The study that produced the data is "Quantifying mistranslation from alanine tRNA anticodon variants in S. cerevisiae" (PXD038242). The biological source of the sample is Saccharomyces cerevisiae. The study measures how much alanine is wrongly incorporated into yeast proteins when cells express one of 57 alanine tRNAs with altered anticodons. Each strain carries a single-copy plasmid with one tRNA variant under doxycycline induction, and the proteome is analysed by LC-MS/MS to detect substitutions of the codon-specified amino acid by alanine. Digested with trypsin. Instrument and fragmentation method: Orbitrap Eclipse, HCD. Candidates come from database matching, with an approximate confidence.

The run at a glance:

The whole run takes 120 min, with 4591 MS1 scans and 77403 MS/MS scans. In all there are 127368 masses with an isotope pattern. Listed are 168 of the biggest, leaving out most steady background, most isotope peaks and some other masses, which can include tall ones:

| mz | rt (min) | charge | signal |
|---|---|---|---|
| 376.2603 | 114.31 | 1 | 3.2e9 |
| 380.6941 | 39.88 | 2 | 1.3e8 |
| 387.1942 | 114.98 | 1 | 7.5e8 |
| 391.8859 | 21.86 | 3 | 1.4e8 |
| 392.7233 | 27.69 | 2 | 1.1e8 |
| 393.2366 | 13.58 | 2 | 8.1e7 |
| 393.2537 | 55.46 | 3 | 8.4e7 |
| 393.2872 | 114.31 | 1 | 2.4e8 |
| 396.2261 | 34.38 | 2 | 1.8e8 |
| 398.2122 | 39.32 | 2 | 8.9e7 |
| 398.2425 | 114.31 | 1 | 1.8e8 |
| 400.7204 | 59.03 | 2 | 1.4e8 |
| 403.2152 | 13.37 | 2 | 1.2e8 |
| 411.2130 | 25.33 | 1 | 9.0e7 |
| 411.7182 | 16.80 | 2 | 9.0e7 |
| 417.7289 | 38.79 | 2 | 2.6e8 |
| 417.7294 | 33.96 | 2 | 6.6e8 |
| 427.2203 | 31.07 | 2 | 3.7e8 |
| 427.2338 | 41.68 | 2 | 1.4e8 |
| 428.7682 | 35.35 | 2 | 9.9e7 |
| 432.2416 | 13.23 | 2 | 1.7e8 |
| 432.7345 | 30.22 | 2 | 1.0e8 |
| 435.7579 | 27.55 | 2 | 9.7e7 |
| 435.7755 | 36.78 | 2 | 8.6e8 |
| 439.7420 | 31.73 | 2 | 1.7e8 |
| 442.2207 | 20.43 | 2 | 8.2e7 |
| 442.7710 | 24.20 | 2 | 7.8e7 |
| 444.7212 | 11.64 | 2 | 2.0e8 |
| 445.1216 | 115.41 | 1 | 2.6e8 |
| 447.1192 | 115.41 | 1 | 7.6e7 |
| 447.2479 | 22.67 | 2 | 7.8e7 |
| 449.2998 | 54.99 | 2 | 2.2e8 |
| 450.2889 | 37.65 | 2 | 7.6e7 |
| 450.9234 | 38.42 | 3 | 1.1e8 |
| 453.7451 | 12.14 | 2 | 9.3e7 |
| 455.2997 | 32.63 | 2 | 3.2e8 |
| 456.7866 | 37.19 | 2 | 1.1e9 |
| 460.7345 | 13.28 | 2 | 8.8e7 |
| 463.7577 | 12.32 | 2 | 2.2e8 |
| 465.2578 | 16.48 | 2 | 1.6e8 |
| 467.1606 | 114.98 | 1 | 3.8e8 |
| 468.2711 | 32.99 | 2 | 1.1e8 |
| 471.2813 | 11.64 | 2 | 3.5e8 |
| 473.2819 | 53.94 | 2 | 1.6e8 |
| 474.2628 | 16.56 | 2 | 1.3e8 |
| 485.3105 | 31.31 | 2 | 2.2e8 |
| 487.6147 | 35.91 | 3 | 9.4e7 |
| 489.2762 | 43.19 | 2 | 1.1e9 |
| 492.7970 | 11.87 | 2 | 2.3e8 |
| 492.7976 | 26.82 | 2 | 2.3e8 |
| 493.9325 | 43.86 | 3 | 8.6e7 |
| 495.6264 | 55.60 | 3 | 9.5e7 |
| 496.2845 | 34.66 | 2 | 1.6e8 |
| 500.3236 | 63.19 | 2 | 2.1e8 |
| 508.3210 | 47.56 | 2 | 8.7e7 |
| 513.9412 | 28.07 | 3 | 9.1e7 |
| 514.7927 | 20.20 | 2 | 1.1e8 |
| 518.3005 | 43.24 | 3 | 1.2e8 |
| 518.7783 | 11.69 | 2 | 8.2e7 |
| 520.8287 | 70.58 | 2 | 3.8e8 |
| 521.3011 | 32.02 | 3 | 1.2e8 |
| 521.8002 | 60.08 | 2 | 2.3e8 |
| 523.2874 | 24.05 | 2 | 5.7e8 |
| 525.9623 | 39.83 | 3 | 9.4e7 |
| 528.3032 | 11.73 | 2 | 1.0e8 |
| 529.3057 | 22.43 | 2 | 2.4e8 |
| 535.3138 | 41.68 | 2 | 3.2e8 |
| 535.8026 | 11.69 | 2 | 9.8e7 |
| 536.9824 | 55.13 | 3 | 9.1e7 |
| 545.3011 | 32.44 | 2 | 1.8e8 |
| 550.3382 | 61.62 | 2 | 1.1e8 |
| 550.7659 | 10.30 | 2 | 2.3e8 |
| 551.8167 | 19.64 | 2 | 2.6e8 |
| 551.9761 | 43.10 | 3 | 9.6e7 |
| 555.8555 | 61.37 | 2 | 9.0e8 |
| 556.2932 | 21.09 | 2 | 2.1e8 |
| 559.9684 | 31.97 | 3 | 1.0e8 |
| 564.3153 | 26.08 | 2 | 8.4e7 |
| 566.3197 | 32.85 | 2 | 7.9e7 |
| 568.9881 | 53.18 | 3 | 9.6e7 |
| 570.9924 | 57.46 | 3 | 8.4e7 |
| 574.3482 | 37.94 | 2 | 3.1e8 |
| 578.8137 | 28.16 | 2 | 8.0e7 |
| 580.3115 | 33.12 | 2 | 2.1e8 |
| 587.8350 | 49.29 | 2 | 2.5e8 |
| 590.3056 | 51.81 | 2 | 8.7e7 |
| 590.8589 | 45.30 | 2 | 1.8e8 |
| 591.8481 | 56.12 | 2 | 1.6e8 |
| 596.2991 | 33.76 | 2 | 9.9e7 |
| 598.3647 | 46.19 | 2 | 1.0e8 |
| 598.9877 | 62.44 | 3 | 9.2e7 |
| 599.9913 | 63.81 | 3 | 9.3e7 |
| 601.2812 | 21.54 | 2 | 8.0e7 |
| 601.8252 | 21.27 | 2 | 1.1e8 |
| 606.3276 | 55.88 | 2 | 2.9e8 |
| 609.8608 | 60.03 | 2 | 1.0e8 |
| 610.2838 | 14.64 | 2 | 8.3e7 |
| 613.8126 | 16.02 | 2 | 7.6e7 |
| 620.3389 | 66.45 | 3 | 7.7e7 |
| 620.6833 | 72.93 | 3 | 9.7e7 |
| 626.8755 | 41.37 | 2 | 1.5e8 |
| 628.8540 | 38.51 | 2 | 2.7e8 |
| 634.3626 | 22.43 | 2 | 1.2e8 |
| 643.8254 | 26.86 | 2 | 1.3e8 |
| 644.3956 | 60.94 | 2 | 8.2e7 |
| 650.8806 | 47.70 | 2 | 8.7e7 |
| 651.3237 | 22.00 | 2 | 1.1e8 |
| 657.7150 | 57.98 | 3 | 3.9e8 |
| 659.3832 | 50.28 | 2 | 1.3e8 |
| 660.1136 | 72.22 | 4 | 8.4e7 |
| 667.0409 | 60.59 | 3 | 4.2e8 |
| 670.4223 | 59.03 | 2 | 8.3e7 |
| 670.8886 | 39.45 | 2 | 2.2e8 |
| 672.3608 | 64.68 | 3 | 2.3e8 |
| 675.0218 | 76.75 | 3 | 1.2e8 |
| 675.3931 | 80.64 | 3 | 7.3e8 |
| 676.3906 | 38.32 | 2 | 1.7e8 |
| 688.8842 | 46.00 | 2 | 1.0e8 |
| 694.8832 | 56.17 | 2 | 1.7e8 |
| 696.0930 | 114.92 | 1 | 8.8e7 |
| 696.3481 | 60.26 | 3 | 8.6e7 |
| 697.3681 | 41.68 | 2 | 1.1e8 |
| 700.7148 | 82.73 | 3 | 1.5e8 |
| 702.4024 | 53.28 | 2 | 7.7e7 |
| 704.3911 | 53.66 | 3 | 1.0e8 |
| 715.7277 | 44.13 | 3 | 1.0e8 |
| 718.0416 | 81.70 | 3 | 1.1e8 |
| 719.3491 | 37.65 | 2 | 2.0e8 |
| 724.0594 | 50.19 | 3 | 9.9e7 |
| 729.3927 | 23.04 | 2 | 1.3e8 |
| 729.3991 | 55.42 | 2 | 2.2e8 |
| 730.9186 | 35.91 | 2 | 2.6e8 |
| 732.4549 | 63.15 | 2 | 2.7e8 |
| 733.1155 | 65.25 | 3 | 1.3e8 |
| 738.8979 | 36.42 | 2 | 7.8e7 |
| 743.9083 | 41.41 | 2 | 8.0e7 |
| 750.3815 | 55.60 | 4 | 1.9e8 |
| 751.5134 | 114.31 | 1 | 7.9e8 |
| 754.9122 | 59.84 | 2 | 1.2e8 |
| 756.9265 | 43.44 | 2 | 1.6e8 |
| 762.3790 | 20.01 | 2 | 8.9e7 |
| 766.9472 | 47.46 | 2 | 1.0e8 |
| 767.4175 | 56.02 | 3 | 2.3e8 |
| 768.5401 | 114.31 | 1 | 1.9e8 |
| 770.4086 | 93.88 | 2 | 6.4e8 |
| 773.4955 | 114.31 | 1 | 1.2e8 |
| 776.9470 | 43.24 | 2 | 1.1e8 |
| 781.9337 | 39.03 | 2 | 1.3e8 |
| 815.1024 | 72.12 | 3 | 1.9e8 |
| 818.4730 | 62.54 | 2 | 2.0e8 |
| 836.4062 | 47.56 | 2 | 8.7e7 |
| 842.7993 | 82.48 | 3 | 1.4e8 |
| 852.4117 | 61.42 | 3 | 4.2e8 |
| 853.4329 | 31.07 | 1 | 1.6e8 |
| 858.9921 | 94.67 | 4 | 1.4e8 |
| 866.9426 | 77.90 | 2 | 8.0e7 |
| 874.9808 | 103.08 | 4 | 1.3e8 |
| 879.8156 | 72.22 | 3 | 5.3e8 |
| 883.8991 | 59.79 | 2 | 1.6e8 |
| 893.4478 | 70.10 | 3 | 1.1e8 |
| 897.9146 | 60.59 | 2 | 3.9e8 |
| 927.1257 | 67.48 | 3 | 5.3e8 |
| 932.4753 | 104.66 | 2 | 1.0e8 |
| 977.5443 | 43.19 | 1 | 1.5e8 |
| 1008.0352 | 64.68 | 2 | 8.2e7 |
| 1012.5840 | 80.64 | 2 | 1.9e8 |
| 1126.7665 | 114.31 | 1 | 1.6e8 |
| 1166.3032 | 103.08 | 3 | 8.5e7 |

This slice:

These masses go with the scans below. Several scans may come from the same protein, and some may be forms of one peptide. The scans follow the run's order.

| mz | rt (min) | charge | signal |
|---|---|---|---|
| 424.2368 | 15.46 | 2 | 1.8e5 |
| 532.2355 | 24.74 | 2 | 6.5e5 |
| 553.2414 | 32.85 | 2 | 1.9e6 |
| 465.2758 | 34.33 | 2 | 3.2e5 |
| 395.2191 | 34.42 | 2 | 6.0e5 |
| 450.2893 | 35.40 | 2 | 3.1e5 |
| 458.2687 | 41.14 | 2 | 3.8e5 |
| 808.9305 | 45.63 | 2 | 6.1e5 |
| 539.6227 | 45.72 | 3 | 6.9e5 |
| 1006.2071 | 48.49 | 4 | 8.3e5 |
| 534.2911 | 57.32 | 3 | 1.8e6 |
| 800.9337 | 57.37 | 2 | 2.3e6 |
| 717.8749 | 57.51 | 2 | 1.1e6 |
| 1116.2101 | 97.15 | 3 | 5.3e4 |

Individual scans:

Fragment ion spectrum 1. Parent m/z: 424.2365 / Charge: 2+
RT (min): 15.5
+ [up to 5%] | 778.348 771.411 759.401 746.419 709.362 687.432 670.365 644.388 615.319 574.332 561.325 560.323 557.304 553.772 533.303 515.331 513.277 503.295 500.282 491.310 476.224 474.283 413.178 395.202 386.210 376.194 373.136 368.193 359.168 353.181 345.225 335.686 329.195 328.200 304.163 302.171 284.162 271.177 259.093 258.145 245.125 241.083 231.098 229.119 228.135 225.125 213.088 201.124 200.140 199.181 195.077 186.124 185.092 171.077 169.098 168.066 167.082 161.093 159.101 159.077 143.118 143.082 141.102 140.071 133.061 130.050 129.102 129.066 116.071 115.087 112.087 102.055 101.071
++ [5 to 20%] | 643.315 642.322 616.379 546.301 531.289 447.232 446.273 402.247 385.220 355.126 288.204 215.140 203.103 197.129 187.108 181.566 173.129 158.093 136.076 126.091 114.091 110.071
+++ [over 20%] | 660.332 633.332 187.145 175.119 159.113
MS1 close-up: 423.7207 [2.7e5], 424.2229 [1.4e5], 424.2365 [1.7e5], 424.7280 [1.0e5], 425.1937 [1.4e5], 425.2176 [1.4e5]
Labelled peaks:
| m/z | ion |
|---|---|
| 175.119 | y1 |
| 376.194 | y3 |
| 447.232 | y4 |
| 546.301 | y5 |
| 633.332 | y6 |
| 746.419 | y7 |
| 215.140 | b2 |
| 302.171 | b3 |
| 158.093 | y1-NH3 |
| 245.125 | y2-NH3 |
| 359.168 | y3-NH3 |
| 615.319 | y6-H2O |
| 197.129 | b2-H2O |
| 284.162 | b3-H2O |
| 187.145 | a2 |
| 258.145 | int SVA |
| 112.087 | immonium R-NH3 |
Best match: TLSVANSR
Est. probability: 0.99
Other possibilities: none

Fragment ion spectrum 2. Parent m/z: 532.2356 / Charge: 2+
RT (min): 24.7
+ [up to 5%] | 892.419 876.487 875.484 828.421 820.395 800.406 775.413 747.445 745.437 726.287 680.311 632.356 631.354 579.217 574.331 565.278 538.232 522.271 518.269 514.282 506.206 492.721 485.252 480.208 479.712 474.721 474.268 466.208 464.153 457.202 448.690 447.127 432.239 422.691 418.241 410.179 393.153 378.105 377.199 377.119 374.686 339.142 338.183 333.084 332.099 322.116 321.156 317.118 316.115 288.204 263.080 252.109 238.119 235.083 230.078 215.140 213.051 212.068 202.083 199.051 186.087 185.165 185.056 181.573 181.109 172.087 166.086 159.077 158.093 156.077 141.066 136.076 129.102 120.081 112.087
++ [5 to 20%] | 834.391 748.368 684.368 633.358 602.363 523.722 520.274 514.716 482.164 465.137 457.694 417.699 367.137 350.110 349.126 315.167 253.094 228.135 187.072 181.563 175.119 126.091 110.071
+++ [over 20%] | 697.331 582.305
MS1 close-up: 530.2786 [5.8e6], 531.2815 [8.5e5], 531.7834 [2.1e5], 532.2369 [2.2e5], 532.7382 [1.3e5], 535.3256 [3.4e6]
Labelled peaks:
| m/z | ion |
|---|---|
| 175.119 | y1 |
| 338.183 | y2 |
| 485.252 | y3 |
| 582.305 | y4 |
| 697.331 | y5 |
| 834.391 | y6 |
| 417.699 | y6++ |
| 474.721 | y7++ |
| 230.078 | b2 |
| 367.137 | b3 |
| 482.164 | b4 |
| 579.217 | b5 |
| 726.287 | b6 |
| 158.093 | y1-NH3 |
| 321.156 | y2-NH3 |
| 565.278 | y4-NH3 |
| 680.311 | y5-NH3 |
| 466.208 | y7-NH3++ |
| 212.068 | b2-H2O |
| 213.051 | b2-NH3 |
| 349.126 | b3-H2O |
| 350.110 | b3-NH3 |
| 464.153 | b4-H2O |
| 465.137 | b4-NH3 |
| 202.083 | a2 |
| 339.142 | a3 |
| 523.722 | precursor-NH3++ |
| 252.109 | int NH |
| 253.094 | int HD |
| 110.071 | immonium H |
| 112.087 | immonium R-NH3 |
| 120.081 | immonium F |
| 136.076 | immonium Y |
Best match: DNHDPFYR
Est. probability: 0.99
Other possibilities: none

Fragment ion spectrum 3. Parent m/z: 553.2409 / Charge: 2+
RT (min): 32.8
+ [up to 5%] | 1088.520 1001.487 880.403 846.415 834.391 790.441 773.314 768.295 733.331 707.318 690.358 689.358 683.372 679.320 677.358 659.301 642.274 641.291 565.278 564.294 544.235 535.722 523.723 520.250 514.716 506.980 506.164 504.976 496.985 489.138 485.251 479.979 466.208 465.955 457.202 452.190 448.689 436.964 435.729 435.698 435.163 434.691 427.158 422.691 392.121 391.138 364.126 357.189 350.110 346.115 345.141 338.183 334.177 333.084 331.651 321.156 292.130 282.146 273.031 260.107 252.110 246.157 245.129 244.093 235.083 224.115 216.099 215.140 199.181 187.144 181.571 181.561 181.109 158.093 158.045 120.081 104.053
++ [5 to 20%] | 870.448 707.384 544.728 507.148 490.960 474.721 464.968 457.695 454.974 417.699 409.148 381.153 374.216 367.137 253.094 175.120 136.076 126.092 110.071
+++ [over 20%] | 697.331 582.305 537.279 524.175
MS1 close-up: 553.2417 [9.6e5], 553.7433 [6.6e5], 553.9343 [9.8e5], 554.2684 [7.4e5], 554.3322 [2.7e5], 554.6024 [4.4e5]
Against scan 2, this peptide measures about 42.01 Da heavier. Recurring here: that scan's y1, y2, y3, y4, y5, y6, y6++ and y7++. Shifted by that mass: scan 2's b3 to 409.148, b4 to 524.175, b6 to 768.295.
Labelled peaks:
| m/z | ion |
|---|---|
| 175.120 | y1 |
| 338.183 | y2 |
| 485.251 | y3 |
| 582.305 | y4 |
| 697.331 | y5 |
| 834.391 | y6 |
| 417.699 | y6++ |
| 474.721 | y7++ |
| 158.045 | b1 |
| 409.148 | b3 |
| 524.175 | b4 |
| 768.295 | b6 |
| 158.093 | y1-NH3 |
| 321.156 | y2-NH3 |
| 564.294 | y4-H2O |
| 565.278 | y4-NH3 |
| 679.320 | y5-H2O |
| 466.208 | y7-NH3++ |
| 391.138 | b3-H2O |
| 392.121 | b3-NH3 |
| 506.164 | b4-H2O |
| 507.148 | b4-NH3 |
| 244.093 | a2 |
| 381.153 | a3 |
| 544.235 | precursor-H2O++ |
| 544.728 | precursor-NH3++ |
| 224.115 | int NH-CO |
| 245.129 | int PF |
| 252.110 | int NH |
| 253.094 | int HD |
| 367.137 | int NHD |
| 110.071 | immonium H |
| 120.081 | immonium F |
| 136.076 | immonium Y |
Best match: [Acetyl]-DNHDPFYR
Est. probability: 0.90
Other possibilities: none

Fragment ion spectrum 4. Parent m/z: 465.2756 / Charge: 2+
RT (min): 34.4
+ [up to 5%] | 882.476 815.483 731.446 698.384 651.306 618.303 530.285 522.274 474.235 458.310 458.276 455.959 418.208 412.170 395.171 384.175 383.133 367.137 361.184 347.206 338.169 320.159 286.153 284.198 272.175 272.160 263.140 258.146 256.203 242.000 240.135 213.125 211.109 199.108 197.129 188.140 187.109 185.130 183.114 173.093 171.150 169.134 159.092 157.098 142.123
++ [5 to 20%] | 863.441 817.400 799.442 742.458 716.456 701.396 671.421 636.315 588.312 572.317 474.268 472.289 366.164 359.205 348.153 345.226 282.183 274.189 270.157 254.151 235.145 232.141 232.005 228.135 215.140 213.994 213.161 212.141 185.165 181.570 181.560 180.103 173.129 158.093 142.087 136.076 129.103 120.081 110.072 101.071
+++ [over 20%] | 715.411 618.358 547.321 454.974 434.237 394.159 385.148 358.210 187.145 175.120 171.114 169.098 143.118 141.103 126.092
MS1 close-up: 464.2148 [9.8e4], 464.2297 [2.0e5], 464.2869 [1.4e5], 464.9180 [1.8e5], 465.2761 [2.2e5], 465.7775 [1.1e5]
Labelled peaks:
| m/z | ion |
|---|---|
| 175.120 | y1 |
| 347.206 | y3 |
| 434.237 | y4 |
| 547.321 | y5 |
| 618.358 | y6 |
| 715.411 | y7 |
| 358.210 | y7++ |
| 215.140 | b2 |
| 158.093 | y1-NH3 |
| 698.384 | y7-NH3 |
| 197.129 | b2-H2O |
| 187.145 | a2 |
| 284.198 | a3 |
| 254.151 | int ALS-H2O |
| 272.160 | int ALS |
| 282.183 | int IPA |
Best match: TIPALSATR
Est. probability: 0.95
Other possibilities: none

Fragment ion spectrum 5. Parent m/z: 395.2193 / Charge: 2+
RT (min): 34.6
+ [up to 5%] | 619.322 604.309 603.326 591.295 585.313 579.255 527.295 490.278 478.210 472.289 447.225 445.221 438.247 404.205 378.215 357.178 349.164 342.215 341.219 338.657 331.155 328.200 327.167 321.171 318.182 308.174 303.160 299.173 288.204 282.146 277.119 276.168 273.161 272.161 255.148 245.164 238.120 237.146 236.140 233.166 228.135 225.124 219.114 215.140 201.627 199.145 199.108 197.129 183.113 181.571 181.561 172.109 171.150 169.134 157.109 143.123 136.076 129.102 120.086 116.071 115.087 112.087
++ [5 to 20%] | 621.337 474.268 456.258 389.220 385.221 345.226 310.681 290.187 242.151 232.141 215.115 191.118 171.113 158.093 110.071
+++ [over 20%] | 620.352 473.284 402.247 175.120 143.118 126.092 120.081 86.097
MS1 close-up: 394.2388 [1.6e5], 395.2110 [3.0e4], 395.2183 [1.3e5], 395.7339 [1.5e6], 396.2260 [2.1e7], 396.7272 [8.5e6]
Labelled peaks: no ion series assigned
Best match: no reliable match

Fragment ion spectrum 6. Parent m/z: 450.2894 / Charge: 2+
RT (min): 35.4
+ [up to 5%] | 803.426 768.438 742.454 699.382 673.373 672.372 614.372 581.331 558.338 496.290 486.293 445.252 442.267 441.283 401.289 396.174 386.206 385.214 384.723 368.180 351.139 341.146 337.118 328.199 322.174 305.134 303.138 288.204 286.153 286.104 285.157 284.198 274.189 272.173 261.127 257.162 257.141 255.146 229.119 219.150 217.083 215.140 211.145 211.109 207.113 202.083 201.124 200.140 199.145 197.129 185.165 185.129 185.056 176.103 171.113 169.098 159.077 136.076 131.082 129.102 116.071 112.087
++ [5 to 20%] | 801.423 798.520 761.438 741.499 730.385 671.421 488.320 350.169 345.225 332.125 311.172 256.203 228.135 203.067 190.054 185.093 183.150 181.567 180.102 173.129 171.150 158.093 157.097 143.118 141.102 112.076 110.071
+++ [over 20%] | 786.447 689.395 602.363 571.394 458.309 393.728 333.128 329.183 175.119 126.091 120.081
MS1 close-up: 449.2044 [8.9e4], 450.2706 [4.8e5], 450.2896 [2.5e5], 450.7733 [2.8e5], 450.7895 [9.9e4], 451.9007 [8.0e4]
Labelled peaks:
| m/z | ion |
|---|---|
| 175.119 | y1 |
| 274.189 | y2 |
| 345.225 | y3 |
| 458.309 | y4 |
| 571.394 | y5 |
| 741.499 | y6 |
| 798.520 | y7 |
| 159.077 | b2 |
| 329.183 | b3 |
| 442.267 | b4 |
| 158.093 | y1-NH3 |
| 257.162 | y2-NH3 |
| 328.199 | y3-NH3 |
| 311.172 | b3-H2O |
| 131.082 | a2 |
| 441.283 | precursor-H2O++ |
| 284.198 | int IAV |
| 112.087 | immonium R-NH3 |
| 126.091 | immonium K(ac)-NH3 |
| 143.118 | immonium K(ac) |
Best match: TGK[Acetyl]IIAVR
Est. probability: 0.99
Other possibilities: none
Probable co-eluting peptide: IPSNSLLR [z=2] - b2 211.145, y2 288.204, y3 401.289, y4 488.320, y5 602.363, y6 689.395, y7 786.447

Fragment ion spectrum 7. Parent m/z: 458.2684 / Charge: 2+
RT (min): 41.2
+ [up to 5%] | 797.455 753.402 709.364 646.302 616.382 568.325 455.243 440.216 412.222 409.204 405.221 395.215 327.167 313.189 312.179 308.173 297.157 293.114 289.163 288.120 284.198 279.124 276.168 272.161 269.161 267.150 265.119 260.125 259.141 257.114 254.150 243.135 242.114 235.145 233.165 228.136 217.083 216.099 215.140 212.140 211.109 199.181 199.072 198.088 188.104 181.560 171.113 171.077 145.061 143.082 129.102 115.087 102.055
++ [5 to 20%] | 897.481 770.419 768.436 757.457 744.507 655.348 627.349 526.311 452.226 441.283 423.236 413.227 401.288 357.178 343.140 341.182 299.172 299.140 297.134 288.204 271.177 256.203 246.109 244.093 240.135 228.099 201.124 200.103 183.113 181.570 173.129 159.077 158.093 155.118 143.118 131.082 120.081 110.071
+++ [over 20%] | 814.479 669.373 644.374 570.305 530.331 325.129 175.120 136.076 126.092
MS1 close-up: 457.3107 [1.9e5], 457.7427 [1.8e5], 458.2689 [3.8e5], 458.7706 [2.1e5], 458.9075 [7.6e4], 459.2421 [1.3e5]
Labelled peaks:
| m/z | ion |
|---|---|
| 175.120 | y1 |
| 288.204 | y2 |
| 401.288 | y3 |
| 530.331 | y4 |
| 644.374 | y5 |
| 757.457 | y6 |
| 814.479 | y7 |
| 159.077 | b2 |
| 272.161 | b3 |
| 158.093 | y1-NH3 |
| 271.177 | y2-NH3 |
| 627.349 | y5-NH3 |
| 797.455 | y7-NH3 |
| 254.150 | b3-H2O |
| 131.082 | a2 |
| 357.178 | int INE |
| 102.055 | immonium E |
Best match: TGINEIIR
Est. probability: 0.99
Other possibilities: none
Probable co-eluting peptide: SGTVFFTR [z=2] - b2 145.061, b3 246.109, y2 276.168, y3 423.236, y4 570.305, y5 669.373, y6 770.419

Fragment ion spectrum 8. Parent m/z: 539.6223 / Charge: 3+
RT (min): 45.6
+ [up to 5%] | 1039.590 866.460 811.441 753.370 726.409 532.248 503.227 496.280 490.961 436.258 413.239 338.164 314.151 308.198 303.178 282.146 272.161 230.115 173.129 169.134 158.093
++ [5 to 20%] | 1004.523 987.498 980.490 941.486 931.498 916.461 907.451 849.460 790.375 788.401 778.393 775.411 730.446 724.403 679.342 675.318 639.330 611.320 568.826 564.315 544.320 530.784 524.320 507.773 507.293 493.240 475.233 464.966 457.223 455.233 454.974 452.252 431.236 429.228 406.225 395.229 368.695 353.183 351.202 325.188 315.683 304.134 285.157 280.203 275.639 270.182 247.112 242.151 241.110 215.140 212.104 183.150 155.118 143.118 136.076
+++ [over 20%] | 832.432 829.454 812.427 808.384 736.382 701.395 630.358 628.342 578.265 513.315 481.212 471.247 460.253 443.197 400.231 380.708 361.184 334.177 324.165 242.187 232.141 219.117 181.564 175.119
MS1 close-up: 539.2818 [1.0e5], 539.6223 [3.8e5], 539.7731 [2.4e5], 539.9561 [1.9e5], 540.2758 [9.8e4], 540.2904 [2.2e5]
Labelled peaks:
| m/z | ion |
|---|---|
| 175.119 | y1 |
| 232.141 | y2 |
| 361.184 | y3 |
| 460.253 | y4 |
| 630.358 | y5 |
| 315.683 | y5++ |
| 701.395 | y6 |
| 351.202 | y6++ |
| 829.454 | y7 |
| 1039.590 | y9 |
| 568.826 | y10++ |
| 334.177 | b2 |
| 481.212 | b3 |
| 241.110 | b3++ |
| 578.265 | b4 |
| 675.318 | b5 |
| 338.164 | b5++ |
| 788.401 | b6 |
| 916.461 | b7 |
| 987.498 | b8 |
| 158.093 | y1-NH3 |
| 811.441 | y7-H2O |
| 812.427 | y7-NH3 |
| 406.225 | y7-H2O++ |
| 611.320 | b5-CH4SO |
| 724.403 | b6-CH4SO |
| 308.198 | int PPI |
| 436.258 | int PPIQ |
| 455.233 | int M[Oxidation]PPI |
| 507.293 | int PPIQA |
| 136.076 | immonium Y |
| 143.118 | immonium K(ac) |
Best match: YK[Acetyl]M[Oxidation]PPIQAK[Acetyl]VEGR
Est. probability: 0.65
Other possibilities: none

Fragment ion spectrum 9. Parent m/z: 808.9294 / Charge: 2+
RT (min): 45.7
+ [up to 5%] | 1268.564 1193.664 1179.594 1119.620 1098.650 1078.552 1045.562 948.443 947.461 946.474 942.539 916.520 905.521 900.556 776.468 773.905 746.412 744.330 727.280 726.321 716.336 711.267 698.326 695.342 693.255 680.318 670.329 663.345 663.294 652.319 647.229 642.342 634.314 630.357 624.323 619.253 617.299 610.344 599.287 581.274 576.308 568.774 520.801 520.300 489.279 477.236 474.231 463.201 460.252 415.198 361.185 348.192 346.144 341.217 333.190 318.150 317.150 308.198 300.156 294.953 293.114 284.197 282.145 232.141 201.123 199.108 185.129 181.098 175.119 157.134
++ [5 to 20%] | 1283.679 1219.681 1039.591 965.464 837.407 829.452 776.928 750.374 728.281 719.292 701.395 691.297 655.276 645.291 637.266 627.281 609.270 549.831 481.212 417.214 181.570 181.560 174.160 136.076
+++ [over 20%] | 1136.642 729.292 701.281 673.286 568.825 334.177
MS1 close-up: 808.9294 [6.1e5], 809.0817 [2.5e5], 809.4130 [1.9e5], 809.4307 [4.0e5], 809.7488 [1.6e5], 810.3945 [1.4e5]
Labelled peaks:
| m/z | ion |
|---|---|
| 175.119 | y1 |
| 232.141 | y2 |
| 361.185 | y3 |
| 460.252 | y4 |
| 630.357 | y5 |
| 701.395 | y6 |
| 829.452 | y7 |
| 942.539 | y8 |
| 1039.591 | y9 |
| 520.300 | y9++ |
| 1136.642 | y10 |
| 568.825 | y10++ |
| 1283.679 | y11 |
| 642.342 | y11++ |
| 334.177 | b2 |
| 481.212 | b3 |
| 1119.620 | y10-NH3 |
| 1219.681 | y11-CH4SO |
| 610.344 | y11-CH4SO++ |
| 317.150 | b2-NH3 |
| 417.214 | b3-CH4SO |
| 463.201 | b3-H2O |
| 776.928 | precursor-CH4SO++ |
| 308.198 | int PPI |
| 318.150 | int K[Acetyl]M[Oxidation] |
| 341.217 | int AK[Acetyl]V |
| 415.198 | int K[Acetyl]M[Oxidation]P |
| 136.076 | immonium Y |
Best match: YK[Acetyl]M[Oxidation]PPIQAK[Acetyl]VEGR
Est. probability: 0.90
Other possibilities: none

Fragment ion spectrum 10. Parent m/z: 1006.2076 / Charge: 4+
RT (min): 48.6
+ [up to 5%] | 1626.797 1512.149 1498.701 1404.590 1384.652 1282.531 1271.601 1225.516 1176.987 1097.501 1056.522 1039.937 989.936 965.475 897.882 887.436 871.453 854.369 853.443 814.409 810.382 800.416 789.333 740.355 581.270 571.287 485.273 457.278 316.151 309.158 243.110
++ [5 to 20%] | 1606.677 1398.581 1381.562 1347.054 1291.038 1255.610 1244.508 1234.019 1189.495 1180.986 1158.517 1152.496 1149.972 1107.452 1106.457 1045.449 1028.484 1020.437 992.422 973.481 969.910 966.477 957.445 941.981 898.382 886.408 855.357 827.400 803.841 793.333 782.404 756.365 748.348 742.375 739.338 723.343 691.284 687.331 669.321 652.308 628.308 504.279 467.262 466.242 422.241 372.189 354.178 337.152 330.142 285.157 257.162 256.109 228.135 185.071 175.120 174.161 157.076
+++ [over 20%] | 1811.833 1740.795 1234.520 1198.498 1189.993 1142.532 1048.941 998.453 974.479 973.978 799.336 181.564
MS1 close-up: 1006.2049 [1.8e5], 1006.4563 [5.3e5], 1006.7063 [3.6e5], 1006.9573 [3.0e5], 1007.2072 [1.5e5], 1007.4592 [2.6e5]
Labelled peaks:
| m/z | ion |
|---|---|
| 175.120 | y1 |
| 504.279 | y4 |
| 748.348 | y6 |
| 992.422 | y8 |
| 1107.452 | y9 |
| 1244.508 | y10 |
| 1381.562 | y11 |
| 691.284 | y11++ |
| 1606.677 | y13 |
| 803.841 | y13++ |
| 854.369 | y14++ |
| 897.882 | y15++ |
| 969.910 | y17++ |
| 1020.437 | y18++ |
| 1048.941 | y19++ |
| 1106.457 | y20++ |
| 1149.972 | y21++ |
| 1198.498 | y22++ |
| 799.336 | y22+++ |
| 1234.019 | y23++ |
| 1291.038 | y24++ |
| 1398.581 | y26++ |
| 1512.149 | y28++ |
| 285.157 | b4 |
| 372.189 | b5 |
| 485.273 | b6 |
| 687.331 | b8 |
| 800.416 | b9 |
| 871.453 | b10 |
| 1626.797 | b17 |
| 1039.937 | y19-H2O++ |
| 1189.495 | y22-H2O++ |
| 1189.993 | y22-NH3++ |
| 1225.516 | y23-NH3++ |
| 1282.531 | y24-NH3++ |
| 354.178 | b5-H2O |
| 467.262 | b6-H2O |
| 669.321 | b8-H2O |
| 782.404 | b9-H2O |
| 853.443 | b10-H2O |
| 257.162 | a4 |
| 457.278 | a6 |
| 228.135 | int GK[Acetyl] |
| 243.110 | int QN |
| 316.151 | int ISD |
| 330.142 | int SQN |
| 898.382 | y15++ isotope |
| 1234.520 | y23++ isotope |
Best match: GGGLSISDIAQGK[Acetyl]SQNAPSDGTGSSTPQHHDEDEDELSR
Est. probability: 0.99
Other possibilities: none

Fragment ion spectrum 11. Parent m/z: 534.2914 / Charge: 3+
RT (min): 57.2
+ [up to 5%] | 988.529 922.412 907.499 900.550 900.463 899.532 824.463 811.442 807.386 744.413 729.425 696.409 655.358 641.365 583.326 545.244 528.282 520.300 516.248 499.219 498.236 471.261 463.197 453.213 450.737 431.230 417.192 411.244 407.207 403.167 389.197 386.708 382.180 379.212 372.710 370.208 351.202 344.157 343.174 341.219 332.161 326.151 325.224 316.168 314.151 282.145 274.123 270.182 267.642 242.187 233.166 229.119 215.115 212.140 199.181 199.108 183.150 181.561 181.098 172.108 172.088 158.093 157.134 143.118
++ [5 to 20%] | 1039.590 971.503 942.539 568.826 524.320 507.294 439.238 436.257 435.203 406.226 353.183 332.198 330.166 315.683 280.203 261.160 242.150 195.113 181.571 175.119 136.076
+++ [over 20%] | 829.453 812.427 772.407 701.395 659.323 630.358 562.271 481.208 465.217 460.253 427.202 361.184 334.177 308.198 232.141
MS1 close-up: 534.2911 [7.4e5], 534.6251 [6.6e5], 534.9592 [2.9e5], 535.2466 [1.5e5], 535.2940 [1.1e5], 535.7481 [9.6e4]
Labelled peaks:
| m/z | ion |
|---|---|
| 175.119 | y1 |
| 232.141 | y2 |
| 361.184 | y3 |
| 181.098 | y3++ |
| 460.253 | y4 |
| 630.358 | y5 |
| 315.683 | y5++ |
| 701.395 | y6 |
| 351.202 | y6++ |
| 829.453 | y7 |
| 942.539 | y8 |
| 1039.590 | y9 |
| 520.300 | y9++ |
| 568.826 | y10++ |
| 334.177 | b2 |
| 465.217 | b3 |
| 562.271 | b4 |
| 659.323 | b5 |
| 330.166 | b5++ |
| 772.407 | b6 |
| 386.708 | b6++ |
| 900.463 | b7 |
| 450.737 | b7++ |
| 971.503 | b8 |
| 158.093 | y1-NH3 |
| 215.115 | y2-NH3 |
| 343.174 | y3-H2O |
| 344.157 | y3-NH3 |
| 172.088 | y3-H2O++ |
| 811.442 | y7-H2O |
| 812.427 | y7-NH3 |
| 406.226 | y7-H2O++ |
| 316.168 | b2-H2O |
| 545.244 | b4-NH3 |
| 744.413 | a6 |
| 528.282 | precursor-H2O+++ |
| 195.113 | int PP |
| 229.119 | int VE |
| 242.150 | int IQ |
| 242.187 | int K[Acetyl]V-CO |
| 270.182 | int K[Acetyl]V |
| 308.198 | int PPI |
| 326.151 | int MPP |
| 341.219 | int AK[Acetyl]V |
| 370.208 | int QAK[Acetyl] |
| 436.257 | int PPIQ |
| 439.238 | int MPPI |
| 507.294 | int PPIQA |
| 136.076 | immonium Y |
| 143.118 | immonium K(ac) |
Best match: [Acetyl]-YKMPPIQAK[Acetyl]VEGR
Est. probability: 0.35
Other possibilities: YK[Acetyl]MPPIQAK[Acetyl]VEGR (0.15)

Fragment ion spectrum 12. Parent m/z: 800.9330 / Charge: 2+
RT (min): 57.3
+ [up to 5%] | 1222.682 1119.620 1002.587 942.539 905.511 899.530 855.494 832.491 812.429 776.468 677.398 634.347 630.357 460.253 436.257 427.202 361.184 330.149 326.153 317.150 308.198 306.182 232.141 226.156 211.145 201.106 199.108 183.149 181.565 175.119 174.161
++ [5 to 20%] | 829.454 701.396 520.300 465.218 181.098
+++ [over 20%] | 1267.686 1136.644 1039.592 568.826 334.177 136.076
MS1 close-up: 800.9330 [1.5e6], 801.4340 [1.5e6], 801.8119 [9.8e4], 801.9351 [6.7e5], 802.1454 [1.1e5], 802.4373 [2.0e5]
Compared with scan 9, the neutral mass is about 15.99 Da lighter. Shared peaks include that scan's y5, y6, y7, y8, y9, y9++, y10 and y10++. Shifted by that mass, divided by the ion's charge: that scan's b3 to 465.218, y11 to 1267.686, y11++ to 634.347.
Labelled peaks:
| m/z | ion |
|---|---|
| 175.119 | y1 |
| 232.141 | y2 |
| 361.184 | y3 |
| 460.253 | y4 |
| 630.357 | y5 |
| 701.396 | y6 |
| 829.454 | y7 |
| 942.539 | y8 |
| 1039.592 | y9 |
| 520.300 | y9++ |
| 1136.644 | y10 |
| 568.826 | y10++ |
| 1267.686 | y11 |
| 634.347 | y11++ |
| 334.177 | b2 |
| 465.218 | b3 |
| 812.429 | y7-NH3 |
| 1119.620 | y10-NH3 |
| 317.150 | b2-NH3 |
| 306.182 | a2 |
| 183.149 | int PI-CO |
| 211.145 | int PI |
| 308.198 | int PPI |
| 326.153 | int MPP |
| 436.257 | int PPIQ |
| 677.398 | int PPIQAK[Acetyl] |
| 136.076 | immonium Y |
Best match: YK[Acetyl]MPPIQAK[Acetyl]VEGR
Est. probability: 0.90
Other possibilities: none

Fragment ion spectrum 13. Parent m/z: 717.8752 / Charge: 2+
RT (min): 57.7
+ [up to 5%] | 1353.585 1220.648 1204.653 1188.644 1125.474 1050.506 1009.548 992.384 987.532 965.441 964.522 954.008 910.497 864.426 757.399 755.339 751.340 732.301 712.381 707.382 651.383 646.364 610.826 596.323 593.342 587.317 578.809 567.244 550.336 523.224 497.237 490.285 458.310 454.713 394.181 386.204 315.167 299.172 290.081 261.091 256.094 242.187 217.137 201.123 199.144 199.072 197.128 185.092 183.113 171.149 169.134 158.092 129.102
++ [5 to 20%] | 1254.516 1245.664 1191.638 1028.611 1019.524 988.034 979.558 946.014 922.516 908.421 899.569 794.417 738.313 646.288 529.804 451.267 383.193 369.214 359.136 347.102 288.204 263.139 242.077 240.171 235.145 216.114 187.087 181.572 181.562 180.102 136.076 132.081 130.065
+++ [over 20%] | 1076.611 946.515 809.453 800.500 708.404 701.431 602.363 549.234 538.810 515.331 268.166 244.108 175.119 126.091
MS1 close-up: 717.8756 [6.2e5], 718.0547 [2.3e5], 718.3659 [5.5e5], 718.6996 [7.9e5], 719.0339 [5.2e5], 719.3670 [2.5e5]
Labelled peaks:
| m/z | ion |
|---|---|
| 175.119 | y1 |
| 288.204 | y2 |
| 451.267 | y3 |
| 550.336 | y4 |
| 651.383 | y5 |
| 708.404 | y6 |
| 809.453 | y7 |
| 979.558 | y8 |
| 490.285 | y8++ |
| 1076.611 | y9 |
| 538.810 | y9++ |
| 1191.638 | y10 |
| 596.323 | y10++ |
| 244.108 | b2 |
| 359.136 | b3 |
| 158.092 | y1-NH3 |
| 529.804 | y9-H2O++ |
| 587.317 | y10-H2O++ |
| 216.114 | a2 |
| 369.214 | int PK[Acetyl]T |
| 383.193 | int DPK[Acetyl] |
| 126.091 | immonium K(ac)-NH3 |
| 136.076 | immonium Y |
Best match: GWDPK[Acetyl]TGTVYLR
Est. probability: 0.99
Other possibilities: none

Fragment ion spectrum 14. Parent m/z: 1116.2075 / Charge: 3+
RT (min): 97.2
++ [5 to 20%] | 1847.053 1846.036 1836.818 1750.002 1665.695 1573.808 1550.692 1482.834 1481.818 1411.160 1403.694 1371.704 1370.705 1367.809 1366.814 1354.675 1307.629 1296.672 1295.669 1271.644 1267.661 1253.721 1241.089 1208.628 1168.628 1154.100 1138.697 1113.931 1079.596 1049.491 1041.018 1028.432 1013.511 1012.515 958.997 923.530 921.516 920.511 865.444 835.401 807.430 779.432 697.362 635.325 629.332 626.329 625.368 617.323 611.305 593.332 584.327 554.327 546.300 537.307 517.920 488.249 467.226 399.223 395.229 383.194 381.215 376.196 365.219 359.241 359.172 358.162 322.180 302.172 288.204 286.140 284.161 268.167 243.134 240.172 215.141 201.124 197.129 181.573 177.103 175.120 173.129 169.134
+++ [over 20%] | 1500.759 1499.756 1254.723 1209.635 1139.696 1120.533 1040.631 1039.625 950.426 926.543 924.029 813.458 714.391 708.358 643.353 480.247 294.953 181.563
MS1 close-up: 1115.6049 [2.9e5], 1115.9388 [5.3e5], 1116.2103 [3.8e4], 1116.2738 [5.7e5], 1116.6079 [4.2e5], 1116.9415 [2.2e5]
Labelled peaks:
| m/z | ion |
|---|---|
| 175.120 | y1 |
| 288.204 | y2 |
| 359.241 | y3 |
| 617.323 | y5 |
| 835.401 | y7 |
| 950.426 | y8 |
| 1049.491 | y9 |
| 1120.533 | y10 |
| 1550.692 | y13 |
| 1665.695 | y14 |
| 284.161 | b2 |
| 554.327 | b5 |
| 625.368 | b6 |
| 926.543 | b9 |
| 395.229 | b3-NH3 |
| 537.307 | b5-NH3 |
Best match: [Acetyl]-QIKAAASTLEDIEVK[Acetyl]DDEWAVDMSEEAIR
Est. probability: 0.80
Other possibilities: QIK[Acetyl]AAASTLEDIEVK[Acetyl]DDEWAVDMSEEAIR (0.05)

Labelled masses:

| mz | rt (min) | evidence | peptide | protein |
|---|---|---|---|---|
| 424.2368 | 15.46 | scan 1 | TLSVANSR | VPS54 |
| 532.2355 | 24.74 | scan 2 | DNHDPFYR | TIF5 |
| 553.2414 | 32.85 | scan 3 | [Acetyl]-DNHDPFYR | TIF5 |
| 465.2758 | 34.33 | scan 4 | TIPALSATR | VPS54 |
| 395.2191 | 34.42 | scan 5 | unassigned | - |
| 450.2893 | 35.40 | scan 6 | TGK[Acetyl]IIAVR | VPS54 |
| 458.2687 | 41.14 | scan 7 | TGINEIIR | VPS54 |
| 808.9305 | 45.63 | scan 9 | YK[Acetyl]M[Oxidation]PPIQAK[Acetyl]VEGR | TIF5 |
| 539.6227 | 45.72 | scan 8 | YK[Acetyl]M[Oxidation]PPIQAK[Acetyl]VEGR (uncertain) | TIF5, if the peptide is right |
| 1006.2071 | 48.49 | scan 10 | GGGLSISDIAQGK[Acetyl]SQNAPSDGTGSSTPQHHDEDEDELSR | TIF5 |
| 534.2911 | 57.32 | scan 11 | [Acetyl]-YKMPPIQAK[Acetyl]VEGR (only a guess) | TIF5, if the peptide is right |
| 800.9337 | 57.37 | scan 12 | YK[Acetyl]MPPIQAK[Acetyl]VEGR | TIF5 |
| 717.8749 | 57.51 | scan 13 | GWDPK[Acetyl]TGTVYLR | NFU1 |
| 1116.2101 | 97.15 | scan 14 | [Acetyl]-QIKAAASTLEDIEVK[Acetyl]DDEWAVDMSEEAIR (site uncertain) | TIF5 |

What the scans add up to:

- Scans 1, 4, 6 and 7: 4 peptides of Vacuolar protein sorting-associated protein 54 (VPS54, Q12071). These scans cover residues 83-90, 403-411, 601-608 and 614-621 of its 889 residues.
- Scans 2, 3, 9, 10, 12 and 14: 4 peptides of Eukaryotic translation initiation factor 5 (TIF5, P38431). These scans cover residues 8-28 and 166-233 of its 405 residues. Scans 8 and 11 may belong here too.